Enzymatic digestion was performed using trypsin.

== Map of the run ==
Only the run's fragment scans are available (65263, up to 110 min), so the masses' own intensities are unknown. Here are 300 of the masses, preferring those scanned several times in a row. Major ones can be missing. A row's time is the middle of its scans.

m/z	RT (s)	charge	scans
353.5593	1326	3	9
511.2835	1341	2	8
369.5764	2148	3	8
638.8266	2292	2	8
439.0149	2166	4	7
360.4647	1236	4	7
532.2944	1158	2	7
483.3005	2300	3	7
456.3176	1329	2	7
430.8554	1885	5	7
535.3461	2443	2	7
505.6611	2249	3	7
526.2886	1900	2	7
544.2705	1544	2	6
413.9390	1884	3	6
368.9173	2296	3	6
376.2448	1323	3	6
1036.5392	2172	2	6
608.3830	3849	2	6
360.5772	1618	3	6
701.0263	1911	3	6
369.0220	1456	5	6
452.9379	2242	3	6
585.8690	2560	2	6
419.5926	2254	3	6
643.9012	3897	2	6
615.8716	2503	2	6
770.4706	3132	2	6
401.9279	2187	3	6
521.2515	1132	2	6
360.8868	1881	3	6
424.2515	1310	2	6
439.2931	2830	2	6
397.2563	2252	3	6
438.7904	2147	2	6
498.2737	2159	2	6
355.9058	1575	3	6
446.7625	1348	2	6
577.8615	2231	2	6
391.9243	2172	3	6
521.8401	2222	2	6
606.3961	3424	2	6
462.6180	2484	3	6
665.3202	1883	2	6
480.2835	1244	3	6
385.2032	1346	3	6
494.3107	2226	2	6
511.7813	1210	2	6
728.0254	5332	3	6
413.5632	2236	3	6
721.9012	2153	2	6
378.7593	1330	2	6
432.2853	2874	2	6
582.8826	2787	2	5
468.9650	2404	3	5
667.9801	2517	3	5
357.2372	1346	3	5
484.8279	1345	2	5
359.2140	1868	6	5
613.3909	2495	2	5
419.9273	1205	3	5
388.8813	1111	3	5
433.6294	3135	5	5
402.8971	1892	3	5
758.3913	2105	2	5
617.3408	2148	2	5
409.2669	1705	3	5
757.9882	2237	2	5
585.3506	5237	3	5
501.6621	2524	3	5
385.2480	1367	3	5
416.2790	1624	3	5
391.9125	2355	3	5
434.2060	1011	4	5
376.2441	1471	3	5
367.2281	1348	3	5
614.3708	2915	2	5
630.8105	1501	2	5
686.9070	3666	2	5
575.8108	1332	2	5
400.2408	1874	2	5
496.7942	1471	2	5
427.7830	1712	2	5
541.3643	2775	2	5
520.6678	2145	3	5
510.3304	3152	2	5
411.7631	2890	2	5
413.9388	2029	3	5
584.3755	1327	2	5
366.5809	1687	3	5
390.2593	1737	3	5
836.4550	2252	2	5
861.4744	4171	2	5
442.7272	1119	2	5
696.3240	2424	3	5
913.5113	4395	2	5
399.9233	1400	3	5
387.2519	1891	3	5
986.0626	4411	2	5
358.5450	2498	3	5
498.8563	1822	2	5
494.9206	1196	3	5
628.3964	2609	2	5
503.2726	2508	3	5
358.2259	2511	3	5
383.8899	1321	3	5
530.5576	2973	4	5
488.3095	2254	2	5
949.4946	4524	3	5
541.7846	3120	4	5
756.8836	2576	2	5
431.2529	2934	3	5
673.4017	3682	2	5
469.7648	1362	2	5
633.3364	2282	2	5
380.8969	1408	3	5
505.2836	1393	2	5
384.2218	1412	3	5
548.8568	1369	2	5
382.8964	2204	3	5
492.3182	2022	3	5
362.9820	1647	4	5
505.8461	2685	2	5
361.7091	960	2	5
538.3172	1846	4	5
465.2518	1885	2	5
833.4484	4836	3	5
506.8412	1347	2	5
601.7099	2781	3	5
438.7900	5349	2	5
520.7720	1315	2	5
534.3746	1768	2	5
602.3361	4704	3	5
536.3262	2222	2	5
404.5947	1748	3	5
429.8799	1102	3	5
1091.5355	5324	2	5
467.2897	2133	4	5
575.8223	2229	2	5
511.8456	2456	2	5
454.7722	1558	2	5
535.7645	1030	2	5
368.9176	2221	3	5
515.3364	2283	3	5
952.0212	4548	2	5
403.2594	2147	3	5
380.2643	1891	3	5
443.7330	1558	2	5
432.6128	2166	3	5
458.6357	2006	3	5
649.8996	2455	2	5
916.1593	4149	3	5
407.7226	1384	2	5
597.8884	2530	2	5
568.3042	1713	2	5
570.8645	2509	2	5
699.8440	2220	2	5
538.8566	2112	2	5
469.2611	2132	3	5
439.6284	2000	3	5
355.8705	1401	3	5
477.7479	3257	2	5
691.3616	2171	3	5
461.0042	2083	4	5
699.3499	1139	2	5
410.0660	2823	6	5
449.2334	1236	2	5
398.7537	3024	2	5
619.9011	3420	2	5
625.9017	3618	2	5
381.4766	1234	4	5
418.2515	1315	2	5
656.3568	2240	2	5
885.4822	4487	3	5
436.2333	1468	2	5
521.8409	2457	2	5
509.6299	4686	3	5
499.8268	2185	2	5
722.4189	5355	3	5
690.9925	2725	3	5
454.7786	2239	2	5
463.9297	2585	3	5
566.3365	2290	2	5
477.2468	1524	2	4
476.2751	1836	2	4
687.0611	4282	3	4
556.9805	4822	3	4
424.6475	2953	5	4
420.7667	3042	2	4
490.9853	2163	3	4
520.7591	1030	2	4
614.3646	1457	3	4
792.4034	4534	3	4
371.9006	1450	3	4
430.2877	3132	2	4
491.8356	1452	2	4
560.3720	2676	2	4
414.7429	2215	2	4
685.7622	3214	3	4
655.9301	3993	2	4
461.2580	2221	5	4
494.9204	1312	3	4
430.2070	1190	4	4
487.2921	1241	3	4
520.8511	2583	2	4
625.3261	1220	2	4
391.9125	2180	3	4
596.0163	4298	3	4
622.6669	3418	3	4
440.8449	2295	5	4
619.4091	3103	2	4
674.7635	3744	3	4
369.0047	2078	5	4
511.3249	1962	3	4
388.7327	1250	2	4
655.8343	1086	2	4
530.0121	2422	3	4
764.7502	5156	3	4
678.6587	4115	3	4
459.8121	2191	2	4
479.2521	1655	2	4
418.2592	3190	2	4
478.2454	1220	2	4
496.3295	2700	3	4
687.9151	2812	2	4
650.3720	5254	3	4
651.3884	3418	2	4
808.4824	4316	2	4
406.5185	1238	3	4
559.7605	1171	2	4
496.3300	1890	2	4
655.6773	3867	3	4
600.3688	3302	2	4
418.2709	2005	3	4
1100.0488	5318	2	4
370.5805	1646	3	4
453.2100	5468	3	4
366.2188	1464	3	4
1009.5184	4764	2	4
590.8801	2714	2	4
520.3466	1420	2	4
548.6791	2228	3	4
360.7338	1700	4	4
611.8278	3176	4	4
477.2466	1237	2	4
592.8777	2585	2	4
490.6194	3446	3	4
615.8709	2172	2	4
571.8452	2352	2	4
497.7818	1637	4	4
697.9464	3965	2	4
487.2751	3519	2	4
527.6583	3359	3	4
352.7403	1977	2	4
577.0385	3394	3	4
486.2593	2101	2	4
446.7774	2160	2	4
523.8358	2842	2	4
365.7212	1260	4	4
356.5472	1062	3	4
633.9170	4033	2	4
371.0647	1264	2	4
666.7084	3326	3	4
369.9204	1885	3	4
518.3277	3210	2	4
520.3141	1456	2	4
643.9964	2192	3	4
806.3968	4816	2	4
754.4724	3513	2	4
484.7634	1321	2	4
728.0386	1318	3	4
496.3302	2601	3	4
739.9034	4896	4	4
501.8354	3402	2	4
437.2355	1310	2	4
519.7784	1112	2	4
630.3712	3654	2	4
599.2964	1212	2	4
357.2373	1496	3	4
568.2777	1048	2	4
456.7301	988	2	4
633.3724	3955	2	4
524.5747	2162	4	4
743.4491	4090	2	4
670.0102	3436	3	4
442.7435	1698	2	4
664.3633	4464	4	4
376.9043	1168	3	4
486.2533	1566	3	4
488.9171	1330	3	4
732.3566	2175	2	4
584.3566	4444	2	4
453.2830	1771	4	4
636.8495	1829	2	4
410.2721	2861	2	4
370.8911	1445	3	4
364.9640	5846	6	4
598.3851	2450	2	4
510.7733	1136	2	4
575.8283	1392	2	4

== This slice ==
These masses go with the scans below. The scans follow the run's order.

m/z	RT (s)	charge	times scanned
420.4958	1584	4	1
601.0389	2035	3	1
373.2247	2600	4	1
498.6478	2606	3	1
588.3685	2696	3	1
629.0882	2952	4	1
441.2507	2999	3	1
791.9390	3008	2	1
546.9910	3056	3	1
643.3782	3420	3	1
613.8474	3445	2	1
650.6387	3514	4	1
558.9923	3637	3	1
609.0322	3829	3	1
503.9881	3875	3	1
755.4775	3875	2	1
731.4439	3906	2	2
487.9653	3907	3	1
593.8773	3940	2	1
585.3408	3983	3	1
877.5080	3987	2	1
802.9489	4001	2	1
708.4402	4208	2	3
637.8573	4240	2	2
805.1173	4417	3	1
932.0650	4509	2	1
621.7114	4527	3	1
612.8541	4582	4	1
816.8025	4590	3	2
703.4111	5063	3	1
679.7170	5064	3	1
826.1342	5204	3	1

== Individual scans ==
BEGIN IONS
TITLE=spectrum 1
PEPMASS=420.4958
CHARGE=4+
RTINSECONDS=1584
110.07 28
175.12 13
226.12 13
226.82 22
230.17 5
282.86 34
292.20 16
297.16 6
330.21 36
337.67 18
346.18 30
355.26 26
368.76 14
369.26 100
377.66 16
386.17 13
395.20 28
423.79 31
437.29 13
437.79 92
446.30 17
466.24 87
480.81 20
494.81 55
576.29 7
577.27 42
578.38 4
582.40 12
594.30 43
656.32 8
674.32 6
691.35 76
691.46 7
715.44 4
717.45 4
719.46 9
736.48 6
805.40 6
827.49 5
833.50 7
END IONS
Candidate: [TMTpro]-K[TMTpro]HNPQAGYR
Match probability: 99%
Annotated peaks:
- immonium H, 110.07
- y1, 175.12
- int(PQ), 226.12
- b2+++, 292.20
- int(PQA), 297.16
- b3+++, 330.21
- y6-NH3++, 337.67
- y6++, 346.18
- b1++, 369.26
- y3, 395.20
- b2++, 437.79
- y4, 466.24
- b3++, 494.81
- y5-NH3, 577.27
- y5, 594.30
- y6-NH3, 674.32
- y6, 691.35
- y7, 805.40

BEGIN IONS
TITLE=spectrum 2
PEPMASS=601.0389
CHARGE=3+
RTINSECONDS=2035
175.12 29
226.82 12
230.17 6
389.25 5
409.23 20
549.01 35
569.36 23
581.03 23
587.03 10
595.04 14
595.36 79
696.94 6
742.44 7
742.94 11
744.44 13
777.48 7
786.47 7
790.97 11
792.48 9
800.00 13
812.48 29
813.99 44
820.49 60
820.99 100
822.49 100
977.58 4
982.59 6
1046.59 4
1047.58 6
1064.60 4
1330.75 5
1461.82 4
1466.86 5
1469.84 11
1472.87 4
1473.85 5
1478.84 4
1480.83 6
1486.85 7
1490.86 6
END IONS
Candidate: [TMTpro]-K[TMTpro]TGELVRPHR
Match probability: 99%
Annotated peaks:
- y1, 175.12
- y6++, 389.25
- y3, 409.23
- b5++, 569.36
- precursor-H2O+++, 595.04
- precursor-NH3+++, 595.36
- b7++, 696.94
- y6, 777.48
- y9-H2O, 1046.59
- y9, 1064.60

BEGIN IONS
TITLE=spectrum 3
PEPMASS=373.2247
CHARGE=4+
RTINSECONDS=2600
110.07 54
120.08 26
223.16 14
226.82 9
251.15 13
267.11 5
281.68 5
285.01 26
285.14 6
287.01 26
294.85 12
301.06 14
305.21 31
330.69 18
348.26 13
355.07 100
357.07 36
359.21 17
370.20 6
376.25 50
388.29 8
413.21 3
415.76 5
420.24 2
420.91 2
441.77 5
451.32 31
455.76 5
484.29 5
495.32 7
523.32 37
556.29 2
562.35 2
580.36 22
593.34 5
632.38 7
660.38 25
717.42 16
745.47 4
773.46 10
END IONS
Candidate: [TMTpro]-AFHIHEK[TMTpro]
Match probability: 99%
Annotated peaks:
- immonium H, 110.07
- immonium F, 120.08
- int(HI-CO), 223.16
- int(HI), 251.15
- int(HE), 267.11
- y2-H2O++, 281.68
- int(FH), 285.14
- tag ion, 305.21
- b3++, 330.69
- a1, 348.26
- y3++, 359.21
- b1, 376.25
- y4++, 415.76
- y1, 451.32
- b5++, 455.76
- y5++, 484.29
- a2, 495.32
- b2, 523.32
- y2-H2O, 562.35
- y2, 580.36
- a3, 632.38
- b3, 660.38
- y3, 717.42
- a4, 745.47
- b4, 773.46

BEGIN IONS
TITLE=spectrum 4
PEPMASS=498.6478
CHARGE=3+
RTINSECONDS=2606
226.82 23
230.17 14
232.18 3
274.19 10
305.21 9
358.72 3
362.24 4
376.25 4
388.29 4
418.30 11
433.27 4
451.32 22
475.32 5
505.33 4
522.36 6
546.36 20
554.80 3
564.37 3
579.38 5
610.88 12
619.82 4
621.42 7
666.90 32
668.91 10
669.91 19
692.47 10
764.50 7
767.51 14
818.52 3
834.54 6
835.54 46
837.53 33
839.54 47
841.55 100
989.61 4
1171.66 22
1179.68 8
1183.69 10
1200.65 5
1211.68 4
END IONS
Candidate: [TMTpro]-LSPGK[TMTpro]EVR
Match probability: 98%
Annotated peaks:
- y2, 274.19
- tag ion, 305.21
- b1, 418.30
- b2, 505.33
- b5++, 546.36
- b6++, 610.88
- y4, 835.54
- y6, 989.61

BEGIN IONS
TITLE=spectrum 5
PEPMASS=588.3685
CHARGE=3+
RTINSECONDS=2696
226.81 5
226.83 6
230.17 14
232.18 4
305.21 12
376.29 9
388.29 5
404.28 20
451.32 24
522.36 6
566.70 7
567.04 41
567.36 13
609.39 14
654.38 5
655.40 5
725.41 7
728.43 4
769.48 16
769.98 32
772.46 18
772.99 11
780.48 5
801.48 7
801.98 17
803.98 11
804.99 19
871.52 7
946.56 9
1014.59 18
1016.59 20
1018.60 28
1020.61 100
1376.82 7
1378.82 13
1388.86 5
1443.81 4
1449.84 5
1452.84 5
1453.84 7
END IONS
Candidate: [TMTpro]-M[Oxidation]K[TMTpro]VTEVK[TMTpro]
Match probability: 90%
Annotated peaks:
- tag ion, 305.21
- y1, 451.32
- precursor-CH4SO+++, 567.04
- y4, 780.48

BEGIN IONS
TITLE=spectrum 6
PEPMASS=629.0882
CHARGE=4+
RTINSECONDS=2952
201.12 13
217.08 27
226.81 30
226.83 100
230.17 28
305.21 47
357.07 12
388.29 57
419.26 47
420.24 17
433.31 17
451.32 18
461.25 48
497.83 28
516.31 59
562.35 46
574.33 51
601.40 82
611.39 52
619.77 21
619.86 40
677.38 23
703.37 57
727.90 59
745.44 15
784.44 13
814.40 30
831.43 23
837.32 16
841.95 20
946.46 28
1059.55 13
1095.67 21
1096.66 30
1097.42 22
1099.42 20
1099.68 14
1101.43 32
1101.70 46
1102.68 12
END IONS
Candidate: SEEK[TMTpro]K[TMTpro]EDIDQEITNAR
Match probability: 90%
Annotated peaks:
- b2, 217.08
- tag ion, 305.21
- y4, 461.25
- y5, 574.33
- int(K[TMTpro]ED), 677.38
- y6, 703.37
- b7++, 727.90
- b8++, 784.44
- y7-NH3, 814.40
- y7, 831.43
- b9++, 841.95
- y8, 946.46
- y9, 1059.55

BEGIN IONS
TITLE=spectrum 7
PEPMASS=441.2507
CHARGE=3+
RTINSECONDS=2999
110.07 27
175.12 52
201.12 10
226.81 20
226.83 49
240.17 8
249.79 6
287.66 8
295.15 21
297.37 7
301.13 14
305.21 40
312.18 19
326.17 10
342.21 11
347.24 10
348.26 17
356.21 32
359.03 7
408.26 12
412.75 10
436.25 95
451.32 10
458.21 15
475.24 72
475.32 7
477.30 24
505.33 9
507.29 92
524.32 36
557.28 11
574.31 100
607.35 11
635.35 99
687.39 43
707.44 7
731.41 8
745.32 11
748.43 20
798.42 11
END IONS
Candidate: [TMTpro]-MAQIVYHR
Match probability: 99%
Annotated peaks:
- immonium H, 110.07
- y1, 175.12
- y4++, 287.66
- y2-NH3, 295.15
- int(YH), 301.13
- tag ion, 305.21
- y2, 312.18
- a1, 408.26
- b1, 436.25
- y3-NH3, 458.21
- y3, 475.24
- b2, 507.29
- y4-NH3, 557.28
- y4, 574.31
- a3, 607.35
- b3, 635.35
- y5, 687.39
- b4-NH3, 731.41
- b4, 748.43
- y6-NH3, 798.42

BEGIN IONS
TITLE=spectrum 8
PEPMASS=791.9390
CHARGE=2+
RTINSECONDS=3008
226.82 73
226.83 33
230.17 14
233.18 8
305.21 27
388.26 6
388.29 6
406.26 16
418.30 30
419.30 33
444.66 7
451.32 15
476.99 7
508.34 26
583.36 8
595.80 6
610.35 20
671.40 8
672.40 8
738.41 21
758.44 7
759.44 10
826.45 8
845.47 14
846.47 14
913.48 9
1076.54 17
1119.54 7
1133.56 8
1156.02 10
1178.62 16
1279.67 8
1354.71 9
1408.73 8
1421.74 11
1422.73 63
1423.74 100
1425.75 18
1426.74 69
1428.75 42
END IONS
Candidate: [TMTpro]-TGFQSSYGK[TMTpro]
Match probability: 99%
Annotated peaks:
- tag ion, 305.21
- b1, 406.26
- y1, 451.32
- y2, 508.34
- b3, 610.35
- y3, 671.40
- b4, 738.41
- y4, 758.44
- y5, 845.47
- y5 13C, 846.47

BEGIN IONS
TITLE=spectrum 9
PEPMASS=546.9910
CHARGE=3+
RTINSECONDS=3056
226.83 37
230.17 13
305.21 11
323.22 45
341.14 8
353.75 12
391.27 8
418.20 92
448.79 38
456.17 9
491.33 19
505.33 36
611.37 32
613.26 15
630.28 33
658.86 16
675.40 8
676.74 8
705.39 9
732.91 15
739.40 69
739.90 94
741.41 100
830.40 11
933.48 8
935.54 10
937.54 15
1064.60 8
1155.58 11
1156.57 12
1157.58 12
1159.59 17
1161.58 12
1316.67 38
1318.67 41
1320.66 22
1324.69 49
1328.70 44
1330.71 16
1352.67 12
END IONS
Candidate: [TMTpro]-GWGAAADVK[TMTpro]R
Match probability: 60%
Not ruled out: other [40%]
Annotated peaks:
- tag ion, 305.21
- y3++, 353.75
- b7, 933.48

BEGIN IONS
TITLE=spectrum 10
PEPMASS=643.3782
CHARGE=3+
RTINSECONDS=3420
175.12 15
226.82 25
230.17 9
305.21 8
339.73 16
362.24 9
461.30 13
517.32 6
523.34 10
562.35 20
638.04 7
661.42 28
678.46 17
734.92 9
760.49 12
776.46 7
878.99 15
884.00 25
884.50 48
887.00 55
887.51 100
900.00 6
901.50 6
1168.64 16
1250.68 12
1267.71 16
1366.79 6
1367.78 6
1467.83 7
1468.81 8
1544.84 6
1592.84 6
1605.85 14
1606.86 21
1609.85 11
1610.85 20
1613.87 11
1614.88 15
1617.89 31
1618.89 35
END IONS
Candidate: [TMTpro]-GVTVVNNFDAK[TMTpro]R
Match probability: 99%
Annotated peaks:
- y1, 175.12
- tag ion, 305.21
- y3++, 339.73
- b1, 362.24
- b2, 461.30
- b3, 562.35
- b4, 661.42
- y3, 678.46
- b5, 760.49
- y4-NH3, 776.46
- y7, 1168.64
- b9, 1250.68
- y8, 1267.71
- y9, 1366.79
- y9 13C, 1367.78
- y10, 1467.83

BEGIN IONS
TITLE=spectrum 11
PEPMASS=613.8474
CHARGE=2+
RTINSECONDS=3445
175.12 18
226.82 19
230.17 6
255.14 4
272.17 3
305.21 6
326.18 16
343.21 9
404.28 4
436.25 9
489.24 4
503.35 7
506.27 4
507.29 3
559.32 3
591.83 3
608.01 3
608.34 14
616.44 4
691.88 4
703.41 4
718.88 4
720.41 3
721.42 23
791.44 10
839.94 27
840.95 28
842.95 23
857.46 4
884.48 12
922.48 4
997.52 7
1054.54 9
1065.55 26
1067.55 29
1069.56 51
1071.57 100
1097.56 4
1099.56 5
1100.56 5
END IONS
Candidate: [TMTpro]-MATLYPAR
Match probability: 99%
Annotated peaks:
- y1, 175.12
- tag ion, 305.21
- y3-NH3, 326.18
- y3, 343.21
- b1, 436.25
- y4-NH3, 489.24
- y4, 506.27
- b2, 507.29
- b3, 608.34
- b4-H2O, 703.41
- y6, 720.41
- b4, 721.42
- y7, 791.44
- b5, 884.48

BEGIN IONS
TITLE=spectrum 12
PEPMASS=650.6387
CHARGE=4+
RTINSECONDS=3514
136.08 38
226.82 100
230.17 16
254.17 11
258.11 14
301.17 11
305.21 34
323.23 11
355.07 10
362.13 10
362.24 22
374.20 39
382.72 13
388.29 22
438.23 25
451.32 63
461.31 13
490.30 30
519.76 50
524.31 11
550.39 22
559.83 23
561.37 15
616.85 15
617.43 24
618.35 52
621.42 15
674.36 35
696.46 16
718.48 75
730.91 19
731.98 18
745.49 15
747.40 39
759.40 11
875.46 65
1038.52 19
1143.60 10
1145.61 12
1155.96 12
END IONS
Candidate: [TMTpro]-GQQEQYVALK[TMTpro]QPAVK[TMTpro]
Match probability: 99%
Annotated peaks:
- immonium Y, 136.08
- int(QE), 258.11
- tag ion, 305.21
- b1, 362.24
- y1, 451.32
- b2, 490.30
- y2, 550.39
- int(K[TMTpro]Q), 561.37
- int(ALK[TMTpro]), 617.43
- b3, 618.35
- y3, 621.42
- y7++, 696.46
- y4, 718.48
- y8++, 731.98
- int(ALK[TMTpro]Q), 745.49
- b4, 747.40
- b5, 875.46
- b6, 1038.52

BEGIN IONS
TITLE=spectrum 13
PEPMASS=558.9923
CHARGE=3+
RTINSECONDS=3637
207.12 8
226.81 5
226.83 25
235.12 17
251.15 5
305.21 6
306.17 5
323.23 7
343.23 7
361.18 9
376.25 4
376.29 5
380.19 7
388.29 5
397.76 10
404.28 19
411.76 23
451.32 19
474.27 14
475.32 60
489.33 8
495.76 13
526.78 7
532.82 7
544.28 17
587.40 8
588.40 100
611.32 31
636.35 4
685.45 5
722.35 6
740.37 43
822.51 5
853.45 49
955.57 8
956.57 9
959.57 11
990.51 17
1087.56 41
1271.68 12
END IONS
Candidate: [TMTpro]-VALPHLEHLGER
Match probability: 99%
Annotated peaks:
- int(PH-CO), 207.12
- int(PH), 235.12
- int(HL), 251.15
- tag ion, 305.21
- y5++, 306.17
- y3, 361.18
- a1, 376.29
- int(HLE), 380.19
- b1, 404.28
- b5++, 411.76
- y4, 474.27
- b2, 475.32
- y8++, 495.76
- b7++, 532.82
- y9++, 544.28
- b3, 588.40
- y5, 611.32
- y11++, 636.35
- b4, 685.45
- y6-H2O, 722.35
- y6, 740.37
- b5, 822.51
- y7, 853.45
- y8, 990.51
- y9, 1087.56
- y11, 1271.68

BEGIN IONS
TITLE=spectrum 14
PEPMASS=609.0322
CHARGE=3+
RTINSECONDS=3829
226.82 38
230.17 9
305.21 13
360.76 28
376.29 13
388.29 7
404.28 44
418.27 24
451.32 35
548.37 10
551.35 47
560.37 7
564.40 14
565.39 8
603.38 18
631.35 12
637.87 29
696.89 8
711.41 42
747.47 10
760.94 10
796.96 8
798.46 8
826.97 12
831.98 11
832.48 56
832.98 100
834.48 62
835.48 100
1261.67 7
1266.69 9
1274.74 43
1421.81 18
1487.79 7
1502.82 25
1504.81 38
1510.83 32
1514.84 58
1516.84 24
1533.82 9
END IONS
Candidate: [TMTpro]-VFPVNEDRLK[TMTpro]
Match probability: 99%
Annotated peaks:
- tag ion, 305.21
- y3++, 360.76
- a1, 376.29
- b1, 404.28
- y4++, 418.27
- y1, 451.32
- b2, 551.35
- y2, 564.40
- b8++, 631.35
- y8++, 637.87
- y9++, 711.41
- b4, 747.47
- y8, 1274.74
- y9, 1421.81

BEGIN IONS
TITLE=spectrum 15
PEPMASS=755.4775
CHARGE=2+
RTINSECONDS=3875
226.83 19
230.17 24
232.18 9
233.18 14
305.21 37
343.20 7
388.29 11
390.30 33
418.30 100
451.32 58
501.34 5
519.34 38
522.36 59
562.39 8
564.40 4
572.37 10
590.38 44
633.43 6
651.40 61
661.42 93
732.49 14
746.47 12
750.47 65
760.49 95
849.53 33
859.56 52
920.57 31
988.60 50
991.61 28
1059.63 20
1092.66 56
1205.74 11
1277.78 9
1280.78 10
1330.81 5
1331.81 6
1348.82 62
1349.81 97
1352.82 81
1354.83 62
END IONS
Candidate: [TMTpro]-ITAAVVEAK[TMTpro]
Match probability: 99%
Annotated peaks:
- tag ion, 305.21
- int(TAAV), 343.20
- a1, 390.30
- b1, 418.30
- y1, 451.32
- b2-H2O, 501.34
- b2, 519.34
- y2, 522.36
- a3, 562.39
- b3-H2O, 572.37
- b3, 590.38
- a4, 633.43
- y3, 651.40
- b4, 661.42
- a5, 732.49
- precursor-H2O++, 746.47
- y4, 750.47
- b5, 760.49
- y5, 849.53
- b6, 859.56
- y6, 920.57
- b7, 988.60
- y7, 991.61
- b8, 1059.63
- y8, 1092.66

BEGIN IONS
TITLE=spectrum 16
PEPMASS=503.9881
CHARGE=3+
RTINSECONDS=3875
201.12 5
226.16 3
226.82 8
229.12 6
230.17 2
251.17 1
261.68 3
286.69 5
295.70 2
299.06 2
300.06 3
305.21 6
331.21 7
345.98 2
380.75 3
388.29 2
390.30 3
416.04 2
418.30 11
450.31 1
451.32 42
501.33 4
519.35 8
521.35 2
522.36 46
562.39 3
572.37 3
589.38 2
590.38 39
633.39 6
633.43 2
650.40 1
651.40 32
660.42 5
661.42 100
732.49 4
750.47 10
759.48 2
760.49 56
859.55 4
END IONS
The same neutral mass as scan 15, in a different charge state and at about the same time. The peaks in common include that scan's b3, b4, b5, b6, y1, y2, y3 and y4.
Candidate: [TMTpro]-ITAAVVEAK[TMTpro]
Match probability: 99%
Annotated peaks:
- int(VE-CO), 201.12
- y1++, 226.16
- int(VE), 229.12
- y2++, 261.68
- tag ion, 305.21
- a1, 390.30
- b1, 418.30
- y1, 451.32
- b2-H2O, 501.33
- b2, 519.35
- y2, 522.36
- a3, 562.39
- b3-H2O, 572.37
- b3, 590.38
- y3-H2O, 633.39
- y3, 651.40
- b4, 661.42
- a5, 732.49
- y4, 750.47
- b5, 760.49
- b6, 859.55

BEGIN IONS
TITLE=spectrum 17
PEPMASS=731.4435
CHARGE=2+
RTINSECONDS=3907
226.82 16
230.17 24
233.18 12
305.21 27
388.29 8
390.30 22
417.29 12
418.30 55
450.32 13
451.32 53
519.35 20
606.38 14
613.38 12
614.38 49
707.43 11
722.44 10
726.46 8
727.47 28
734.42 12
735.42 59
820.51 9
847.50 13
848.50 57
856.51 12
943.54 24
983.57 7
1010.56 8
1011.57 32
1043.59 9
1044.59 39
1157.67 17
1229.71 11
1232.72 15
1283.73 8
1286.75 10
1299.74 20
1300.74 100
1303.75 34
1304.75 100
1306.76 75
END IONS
Candidate: [TMTpro]-LTSELYK[TMTpro]
Match probability: 99%
Annotated peaks:
- tag ion, 305.21
- a1, 390.30
- b1, 418.30
- y1, 451.32
- b2, 519.35
- b3, 606.38
- y2, 614.38
- a4, 707.43
- precursor-H2O++, 722.44
- y3, 727.47
- b4, 735.42
- a5, 820.51
- b5, 848.50
- y4, 856.51
- y5, 943.54
- a6, 983.57
- b6, 1011.57
- y6, 1044.59

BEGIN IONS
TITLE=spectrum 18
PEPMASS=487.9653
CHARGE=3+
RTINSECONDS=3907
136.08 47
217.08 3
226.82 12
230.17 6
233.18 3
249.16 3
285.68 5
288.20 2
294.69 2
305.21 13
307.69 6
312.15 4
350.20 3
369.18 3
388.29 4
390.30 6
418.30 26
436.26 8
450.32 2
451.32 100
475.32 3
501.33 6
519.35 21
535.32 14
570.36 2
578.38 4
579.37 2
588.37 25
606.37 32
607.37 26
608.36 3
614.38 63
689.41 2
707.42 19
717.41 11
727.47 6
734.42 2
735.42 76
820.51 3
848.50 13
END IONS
Same neutral mass as scan 17, at another charge and at about the same time. Shared peaks include that scan's b1, b2, b3, b4, b5, y1, y2 and y3.
Candidate: [TMTpro]-LTSELYK[TMTpro]
Match probability: 99%
Annotated peaks:
- immonium Y, 136.08
- int(SE), 217.08
- tag ion, 305.21
- y2++, 307.69
- a1, 390.30
- b1, 418.30
- y1, 451.32
- b2-H2O, 501.33
- b2, 519.35
- a3, 578.38
- b3-H2O, 588.37
- b3, 606.37
- y2, 614.38
- a4, 707.42
- b4-H2O, 717.41
- y3, 727.47
- b4, 735.42
- a5, 820.51
- b5, 848.50

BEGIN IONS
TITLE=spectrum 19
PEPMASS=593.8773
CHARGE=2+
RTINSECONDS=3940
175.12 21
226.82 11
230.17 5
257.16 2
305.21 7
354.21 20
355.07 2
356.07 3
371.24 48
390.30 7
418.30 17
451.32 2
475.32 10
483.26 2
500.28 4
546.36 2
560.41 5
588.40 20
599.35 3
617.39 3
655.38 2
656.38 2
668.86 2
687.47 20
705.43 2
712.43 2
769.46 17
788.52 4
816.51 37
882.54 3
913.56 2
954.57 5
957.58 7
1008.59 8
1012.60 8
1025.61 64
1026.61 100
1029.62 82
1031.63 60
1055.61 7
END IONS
Candidate: [TMTpro]-LGLVEPVR
Match probability: 99%
Annotated peaks:
- y1, 175.12
- y2-NH3, 257.16
- tag ion, 305.21
- y3-NH3, 354.21
- y3, 371.24
- a1, 390.30
- b1, 418.30
- b2, 475.32
- y4-NH3, 483.26
- y4, 500.28
- a3, 560.41
- b3, 588.40
- y5, 599.35
- b4, 687.47
- y6, 712.43
- y7, 769.46
- a5, 788.52
- b5, 816.51
- b6, 913.56

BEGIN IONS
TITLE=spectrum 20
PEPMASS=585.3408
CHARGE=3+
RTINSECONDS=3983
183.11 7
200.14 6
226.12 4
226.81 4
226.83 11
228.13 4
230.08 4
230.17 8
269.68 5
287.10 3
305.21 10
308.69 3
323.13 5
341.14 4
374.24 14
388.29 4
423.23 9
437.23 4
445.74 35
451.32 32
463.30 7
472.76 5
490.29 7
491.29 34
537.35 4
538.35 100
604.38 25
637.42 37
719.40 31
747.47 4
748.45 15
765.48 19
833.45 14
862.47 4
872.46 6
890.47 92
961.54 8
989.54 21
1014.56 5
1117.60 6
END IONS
Candidate: [TMTpro]-WIDNGVQVSK[TMTpro]
Match probability: 99%
Annotated peaks:
- int(VQ-CO), 200.14
- int(VQ), 228.13
- int(DN), 230.08
- y2++, 269.68
- int(DNG), 287.10
- tag ion, 305.21
- y4-H2O++, 374.24
- y1, 451.32
- a1, 463.30
- b1, 491.29
- y2, 538.35
- b2, 604.38
- y3, 637.42
- b3, 719.40
- y4-H2O, 747.47
- y4-NH3, 748.45
- y4, 765.48
- b4, 833.45
- a5, 862.47
- b5-H2O, 872.46
- b5, 890.47
- a6, 961.54
- b6, 989.54
- b7, 1117.60

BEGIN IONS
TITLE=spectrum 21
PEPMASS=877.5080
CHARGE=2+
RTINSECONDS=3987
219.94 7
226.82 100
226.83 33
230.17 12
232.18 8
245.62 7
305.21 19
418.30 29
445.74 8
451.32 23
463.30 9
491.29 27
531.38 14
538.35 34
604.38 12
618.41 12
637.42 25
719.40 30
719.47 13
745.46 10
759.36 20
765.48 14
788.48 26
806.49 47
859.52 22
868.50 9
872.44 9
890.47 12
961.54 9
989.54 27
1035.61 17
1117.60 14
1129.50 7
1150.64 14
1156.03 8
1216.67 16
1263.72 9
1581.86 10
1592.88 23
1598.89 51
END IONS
The same neutral mass as scan 20, in a different charge state and at about the same time. Recurring here: scan 20's b3, b5, b6, b7, y1, y2, y3 and y4.
Candidate: [TMTpro]-WIDNGVQVSK[TMTpro]
Match probability: 99%
Annotated peaks:
- tag ion, 305.21
- y1, 451.32
- a1, 463.30
- b1, 491.29
- y2, 538.35
- b2, 604.38
- y3, 637.42
- b3, 719.40
- y4, 765.48
- precursor-H2O++, 868.50
- b5, 890.47
- a6, 961.54
- b6, 989.54
- y7, 1035.61
- b7, 1117.60
- y8, 1150.64
- b8, 1216.67
- y9, 1263.72

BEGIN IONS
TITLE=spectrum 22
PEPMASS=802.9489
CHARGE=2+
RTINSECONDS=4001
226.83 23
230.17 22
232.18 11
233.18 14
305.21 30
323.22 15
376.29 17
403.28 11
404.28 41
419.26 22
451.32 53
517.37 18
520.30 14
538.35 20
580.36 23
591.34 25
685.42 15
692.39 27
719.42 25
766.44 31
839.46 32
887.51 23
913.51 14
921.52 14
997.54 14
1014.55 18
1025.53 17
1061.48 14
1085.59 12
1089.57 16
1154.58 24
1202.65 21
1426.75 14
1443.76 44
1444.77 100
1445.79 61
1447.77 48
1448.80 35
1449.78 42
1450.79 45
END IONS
Candidate: [TMTpro]-NTATFWEK[TMTpro]
Match probability: 99%
Annotated peaks:
- tag ion, 305.21
- b1, 419.26
- y1, 451.32
- b2, 520.30
- y2, 580.36
- b3, 591.34
- b4, 692.39
- y3, 766.44
- b5, 839.46
- y4, 913.51
- a6, 997.54
- y5, 1014.55
- b6, 1025.53
- y6, 1085.59
- b7, 1154.58

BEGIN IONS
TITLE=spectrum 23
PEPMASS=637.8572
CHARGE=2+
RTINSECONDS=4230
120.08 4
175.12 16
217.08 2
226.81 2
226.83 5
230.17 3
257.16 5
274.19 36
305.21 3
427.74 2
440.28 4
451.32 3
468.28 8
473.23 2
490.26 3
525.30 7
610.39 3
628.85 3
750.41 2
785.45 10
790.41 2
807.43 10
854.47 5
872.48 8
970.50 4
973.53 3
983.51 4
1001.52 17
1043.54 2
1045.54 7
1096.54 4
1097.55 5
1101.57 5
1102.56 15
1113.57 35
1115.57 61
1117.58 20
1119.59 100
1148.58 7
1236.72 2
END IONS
Candidate: [TMTpro]-YGLFSEVR
Match probability: 99%
Annotated peaks:
- immonium F, 120.08
- y1, 175.12
- y2-NH3, 257.16
- y2, 274.19
- tag ion, 305.21
- a1, 440.28
- b1, 468.28
- y4-NH3, 473.23
- y4, 490.26
- b2, 525.30
- a3, 610.39
- precursor-H2O++, 628.85
- y6, 750.41
- b4, 785.45
- y7-NH3, 790.41
- y7, 807.43
- b5-H2O, 854.47
- b5, 872.48
- a6, 973.53
- b6-H2O, 983.51
- b6, 1001.52

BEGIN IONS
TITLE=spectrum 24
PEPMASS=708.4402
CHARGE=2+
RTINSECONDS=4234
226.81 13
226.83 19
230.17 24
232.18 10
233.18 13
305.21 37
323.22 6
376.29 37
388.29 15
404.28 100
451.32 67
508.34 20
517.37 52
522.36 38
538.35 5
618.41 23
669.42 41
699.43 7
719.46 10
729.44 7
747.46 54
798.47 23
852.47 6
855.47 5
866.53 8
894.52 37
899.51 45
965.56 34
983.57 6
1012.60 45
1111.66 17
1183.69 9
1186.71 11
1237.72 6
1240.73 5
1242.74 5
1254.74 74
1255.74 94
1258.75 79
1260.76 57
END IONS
Candidate: [TMTpro]-VITEFAK[TMTpro]
Match probability: 99%
Annotated peaks:
- tag ion, 305.21
- a1, 376.29
- b1, 404.28
- y1, 451.32
- b2, 517.37
- y2, 522.36
- b3, 618.41
- y3, 669.42
- precursor-H2O++, 699.43
- a4, 719.46
- b4-H2O, 729.44
- b4, 747.46
- y4, 798.47
- a5, 866.53
- b5, 894.52
- y5, 899.51
- b6, 965.56
- y6, 1012.60

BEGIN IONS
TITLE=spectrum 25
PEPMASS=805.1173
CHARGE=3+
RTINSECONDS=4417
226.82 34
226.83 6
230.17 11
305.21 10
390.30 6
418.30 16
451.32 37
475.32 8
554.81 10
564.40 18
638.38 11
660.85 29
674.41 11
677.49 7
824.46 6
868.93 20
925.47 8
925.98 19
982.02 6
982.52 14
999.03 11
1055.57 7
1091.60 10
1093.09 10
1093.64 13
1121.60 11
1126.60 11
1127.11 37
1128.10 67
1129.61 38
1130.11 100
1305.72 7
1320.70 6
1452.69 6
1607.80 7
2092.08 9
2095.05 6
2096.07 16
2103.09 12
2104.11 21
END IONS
Candidate: [TMTpro]-LGYWQRPDATDEIIK[TMTpro]
Match probability: 99%
Annotated peaks:
- tag ion, 305.21
- a1, 390.30
- b1, 418.30
- y1, 451.32
- b2, 475.32
- b6++, 554.81
- y2, 564.40
- b3, 638.38
- b8++, 660.85
- y3, 677.49
- b4, 824.46
- b12++, 868.93
- b13++, 925.47
- b14++, 982.02
- b14++ 13C, 982.52
- b6-NH3, 1091.60
- y7, 1093.64
- y9, 1305.72
- b8, 1320.70
- b11, 1607.80

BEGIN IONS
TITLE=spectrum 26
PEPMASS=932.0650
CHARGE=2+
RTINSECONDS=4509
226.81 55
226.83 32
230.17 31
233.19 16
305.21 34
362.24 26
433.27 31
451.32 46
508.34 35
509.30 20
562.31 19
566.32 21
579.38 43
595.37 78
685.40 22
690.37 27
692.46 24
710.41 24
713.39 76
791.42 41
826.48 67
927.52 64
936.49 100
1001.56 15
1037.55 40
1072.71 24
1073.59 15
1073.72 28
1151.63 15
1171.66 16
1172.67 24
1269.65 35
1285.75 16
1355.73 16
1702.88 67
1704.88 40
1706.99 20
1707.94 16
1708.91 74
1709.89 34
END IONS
Candidate: [TMTpro]-QEQTPLAVIAGK[TMTpro]
Match probability: 99%
Annotated peaks:
- tag ion, 305.21
- b1, 433.27
- y1, 451.32
- y2, 508.34
- b2, 562.31
- y3, 579.38
- b3, 690.37
- y4, 692.46
- b4, 791.42
- b6, 1001.56
- y8, 1072.71
- y8 13C, 1073.72
- b8, 1171.66
- b8 13C, 1172.67
Probably mixed in: [TMTpro]-GFGFITPEDGSK[TMTpro] [z=2] - b2 509.30, b3 566.32, y3 595.37, b4 713.39, b5 826.48, b6 927.52, y6 936.49, y7 1037.55

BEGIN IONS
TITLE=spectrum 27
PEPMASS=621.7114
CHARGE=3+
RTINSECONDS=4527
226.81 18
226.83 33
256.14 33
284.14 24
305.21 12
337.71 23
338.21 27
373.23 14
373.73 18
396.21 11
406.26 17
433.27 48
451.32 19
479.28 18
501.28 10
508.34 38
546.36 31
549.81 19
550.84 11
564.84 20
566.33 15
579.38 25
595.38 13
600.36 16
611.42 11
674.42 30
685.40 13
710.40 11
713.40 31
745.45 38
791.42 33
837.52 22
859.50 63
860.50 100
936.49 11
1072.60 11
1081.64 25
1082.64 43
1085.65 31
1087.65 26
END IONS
The same neutral mass as scan 26, at another charge and at about the same time. Shared peaks include that scan's b1, b4, y1, y2 and y3.
Candidate: [TMTpro]-QEQTPLAVIAGK[TMTpro]
Match probability: 99%
Annotated peaks:
- tag ion, 305.21
- b1, 433.27
- y1, 451.32
- y2, 508.34
- y3, 579.38
- b4, 791.42
- b7, 1072.60
Probably mixed in: [TMTpro]-GFGFITPEDGSK[TMTpro] [z=3] - b3 566.33, y3 595.38, y4 710.40, b4 713.40, y6 936.49

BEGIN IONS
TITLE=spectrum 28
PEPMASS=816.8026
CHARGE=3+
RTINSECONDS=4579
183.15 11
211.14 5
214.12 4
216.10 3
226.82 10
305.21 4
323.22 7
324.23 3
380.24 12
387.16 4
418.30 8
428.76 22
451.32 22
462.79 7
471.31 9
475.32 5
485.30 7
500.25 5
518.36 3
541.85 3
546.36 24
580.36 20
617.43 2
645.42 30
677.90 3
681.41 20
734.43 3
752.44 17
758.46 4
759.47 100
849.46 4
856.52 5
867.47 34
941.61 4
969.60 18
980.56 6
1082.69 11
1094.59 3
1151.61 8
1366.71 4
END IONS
Candidate: [TMTpro]-IGAVNPILSQGNIDATEK[TMTpro]
Match probability: 99%
Annotated peaks:
- int(PI-CO), 183.15
- int(PI), 211.14
- int(VN), 214.12
- int(SQ), 216.10
- tag ion, 305.21
- int(PIL), 324.23
- int(SQGN), 387.16
- b1, 418.30
- y1, 451.32
- b2, 475.32
- a3, 518.36
- b3, 546.36
- y2, 580.36
- a4, 617.43
- b4, 645.42
- y3, 681.41
- y4-H2O, 734.43
- y4, 752.44
- b5, 759.47
- y5-H2O, 849.46
- b6, 856.52
- y5, 867.47
- a7, 941.61
- b7, 969.60
- y6, 980.56
- b8, 1082.69
- y7, 1094.59
- y8, 1151.61
- y10, 1366.71

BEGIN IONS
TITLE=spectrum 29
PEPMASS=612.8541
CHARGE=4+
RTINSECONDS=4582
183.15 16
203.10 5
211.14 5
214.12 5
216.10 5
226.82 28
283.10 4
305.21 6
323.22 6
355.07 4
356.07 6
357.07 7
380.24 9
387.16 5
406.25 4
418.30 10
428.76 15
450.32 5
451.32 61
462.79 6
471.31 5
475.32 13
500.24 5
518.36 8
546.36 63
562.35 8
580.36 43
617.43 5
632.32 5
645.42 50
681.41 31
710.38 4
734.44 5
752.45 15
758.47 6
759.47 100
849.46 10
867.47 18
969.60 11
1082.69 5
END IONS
Candidate: [TMTpro]-IGAVNPILTQGNVDATEK[TMTpro]
Match probability: 45%
Not ruled out: [TMTpro]-IGAVNPILSQGNIDATEK[TMTpro] [45%]
Annotated peaks for the leading candidate:
- int(PI-CO), 183.15
- int(PI), 211.14
- int(VN), 214.12
- tag ion, 305.21
- b1, 418.30
- y1, 451.32
- b2, 475.32
- a3, 518.36
- b3, 546.36
- y2-H2O, 562.35
- y2, 580.36
- a4, 617.43
- b4, 645.42
- y3, 681.41
- y4-H2O, 734.44
- y4, 752.45
- b5, 759.47
- y5-H2O, 849.46
- y5, 867.47
- b7, 969.60
- b8, 1082.69

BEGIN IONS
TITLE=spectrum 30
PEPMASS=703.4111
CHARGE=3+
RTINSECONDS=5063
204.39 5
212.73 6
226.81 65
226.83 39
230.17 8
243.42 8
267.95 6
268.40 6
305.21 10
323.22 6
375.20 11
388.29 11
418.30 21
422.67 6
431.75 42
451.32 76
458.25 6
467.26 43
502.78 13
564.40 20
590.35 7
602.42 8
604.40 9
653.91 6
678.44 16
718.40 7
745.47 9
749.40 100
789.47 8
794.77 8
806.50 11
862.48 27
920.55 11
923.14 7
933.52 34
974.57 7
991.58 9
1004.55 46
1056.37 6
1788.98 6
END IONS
Candidate: [TMTpro]-ITDDLAALANQNLK[TMTpro]
Match probability: 99%
Annotated peaks:
- tag ion, 305.21
- b1, 418.30
- y1, 451.32
- y2, 564.40
- y3, 678.44
- b4, 749.40
- y4-NH3, 789.47
- y4, 806.50
- b5, 862.48
- y5, 920.55
- b6, 933.52
- y6, 991.58
- b7, 1004.55

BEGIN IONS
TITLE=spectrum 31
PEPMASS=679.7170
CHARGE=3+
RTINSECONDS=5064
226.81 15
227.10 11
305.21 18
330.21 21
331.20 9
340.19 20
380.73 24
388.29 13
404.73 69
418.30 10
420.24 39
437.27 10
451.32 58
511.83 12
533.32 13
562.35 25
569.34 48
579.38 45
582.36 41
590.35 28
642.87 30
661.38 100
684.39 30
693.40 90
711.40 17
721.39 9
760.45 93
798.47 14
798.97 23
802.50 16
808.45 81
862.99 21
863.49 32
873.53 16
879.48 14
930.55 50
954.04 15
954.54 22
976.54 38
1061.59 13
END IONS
Candidate: [TMTpro]-N[Deamidated]GLAVLGMPAPEK[TMTpro]M
Match probability: 98%
Annotated peaks:
- int(PE), 227.10
- tag ion, 305.21
- y4++, 404.73
- b1, 420.24
- a3, 562.35
- y2, 582.36
- b3, 590.35
- b4, 661.38
- y3-H2O, 693.40
- y3, 711.40
- b5, 760.45
- y4, 808.45
- b6, 873.53
- y5, 879.48
- b7, 930.55
- y6, 976.54
- b8, 1061.59

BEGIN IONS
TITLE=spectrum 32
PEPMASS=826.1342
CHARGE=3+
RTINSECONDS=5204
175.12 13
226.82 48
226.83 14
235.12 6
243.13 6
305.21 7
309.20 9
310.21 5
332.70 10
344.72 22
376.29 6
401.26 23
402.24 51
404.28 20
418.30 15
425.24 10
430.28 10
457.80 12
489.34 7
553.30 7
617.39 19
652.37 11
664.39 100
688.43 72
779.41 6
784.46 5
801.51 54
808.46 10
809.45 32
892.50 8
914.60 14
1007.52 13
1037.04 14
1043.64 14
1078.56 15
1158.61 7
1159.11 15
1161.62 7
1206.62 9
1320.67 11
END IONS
Candidate: [TMTpro]-IAQAIIELNQADLDPHALAR
Match probability: 99%
Annotated peaks:
- y1, 175.12
- int(PH), 235.12
- int(IE), 243.13
- tag ion, 305.21
- y6++, 332.70
- b1, 418.30
- y4, 430.28
- b2, 489.34
- b3, 617.39
- y6, 664.39
- b4, 688.43
- y7, 779.41
- b5, 801.51
- y8, 892.50
- b6, 914.60
- y9, 1007.52
- b7, 1043.64
- y10, 1078.56
- y11, 1206.62
- y12, 1320.67

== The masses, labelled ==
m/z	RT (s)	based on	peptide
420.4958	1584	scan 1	[TMTpro]-K[TMTpro]HNPQAGYR
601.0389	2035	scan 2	[TMTpro]-K[TMTpro]TGELVRPHR
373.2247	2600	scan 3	[TMTpro]-AFHIHEK[TMTpro]
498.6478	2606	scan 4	[TMTpro]-LSPGK[TMTpro]EVR
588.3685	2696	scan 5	[TMTpro]-M[Oxidation]K[TMTpro]VTEVK[TMTpro]
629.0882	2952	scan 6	SEEK[TMTpro]K[TMTpro]EDIDQEITNAR
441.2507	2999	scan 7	[TMTpro]-MAQIVYHR
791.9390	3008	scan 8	[TMTpro]-TGFQSSYGK[TMTpro]
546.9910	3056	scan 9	[TMTpro]-GWGAAADVK[TMTpro]R (uncertain)
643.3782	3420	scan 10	[TMTpro]-GVTVVNNFDAK[TMTpro]R
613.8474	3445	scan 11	[TMTpro]-MATLYPAR
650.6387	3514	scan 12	[TMTpro]-GQQEQYVALK[TMTpro]QPAVK[TMTpro]
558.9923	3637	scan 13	[TMTpro]-VALPHLEHLGER
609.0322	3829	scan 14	[TMTpro]-VFPVNEDRLK[TMTpro]
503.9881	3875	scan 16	[TMTpro]-ITAAVVEAK[TMTpro]
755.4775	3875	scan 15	[TMTpro]-ITAAVVEAK[TMTpro]
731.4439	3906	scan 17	[TMTpro]-LTSELYK[TMTpro]
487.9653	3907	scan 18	[TMTpro]-LTSELYK[TMTpro]
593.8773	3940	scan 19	[TMTpro]-LGLVEPVR
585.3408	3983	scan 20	[TMTpro]-WIDNGVQVSK[TMTpro]
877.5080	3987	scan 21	[TMTpro]-WIDNGVQVSK[TMTpro]
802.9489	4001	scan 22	[TMTpro]-NTATFWEK[TMTpro]
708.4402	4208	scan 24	[TMTpro]-VITEFAK[TMTpro]
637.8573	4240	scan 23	[TMTpro]-YGLFSEVR
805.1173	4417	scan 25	[TMTpro]-LGYWQRPDATDEIIK[TMTpro]
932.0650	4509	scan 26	[TMTpro]-QEQTPLAVIAGK[TMTpro]
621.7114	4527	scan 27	[TMTpro]-QEQTPLAVIAGK[TMTpro]
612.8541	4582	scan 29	[TMTpro]-IGAVNPILTQGNVDATEK[TMTpro] (only a guess)
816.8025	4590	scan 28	[TMTpro]-IGAVNPILSQGNIDATEK[TMTpro]
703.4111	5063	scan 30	[TMTpro]-ITDDLAALANQNLK[TMTpro]
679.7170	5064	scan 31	[TMTpro]-N[Deamidated]GLAVLGMPAPEK[TMTpro]M
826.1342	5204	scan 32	[TMTpro]-IAQAIIELNQADLDPHALAR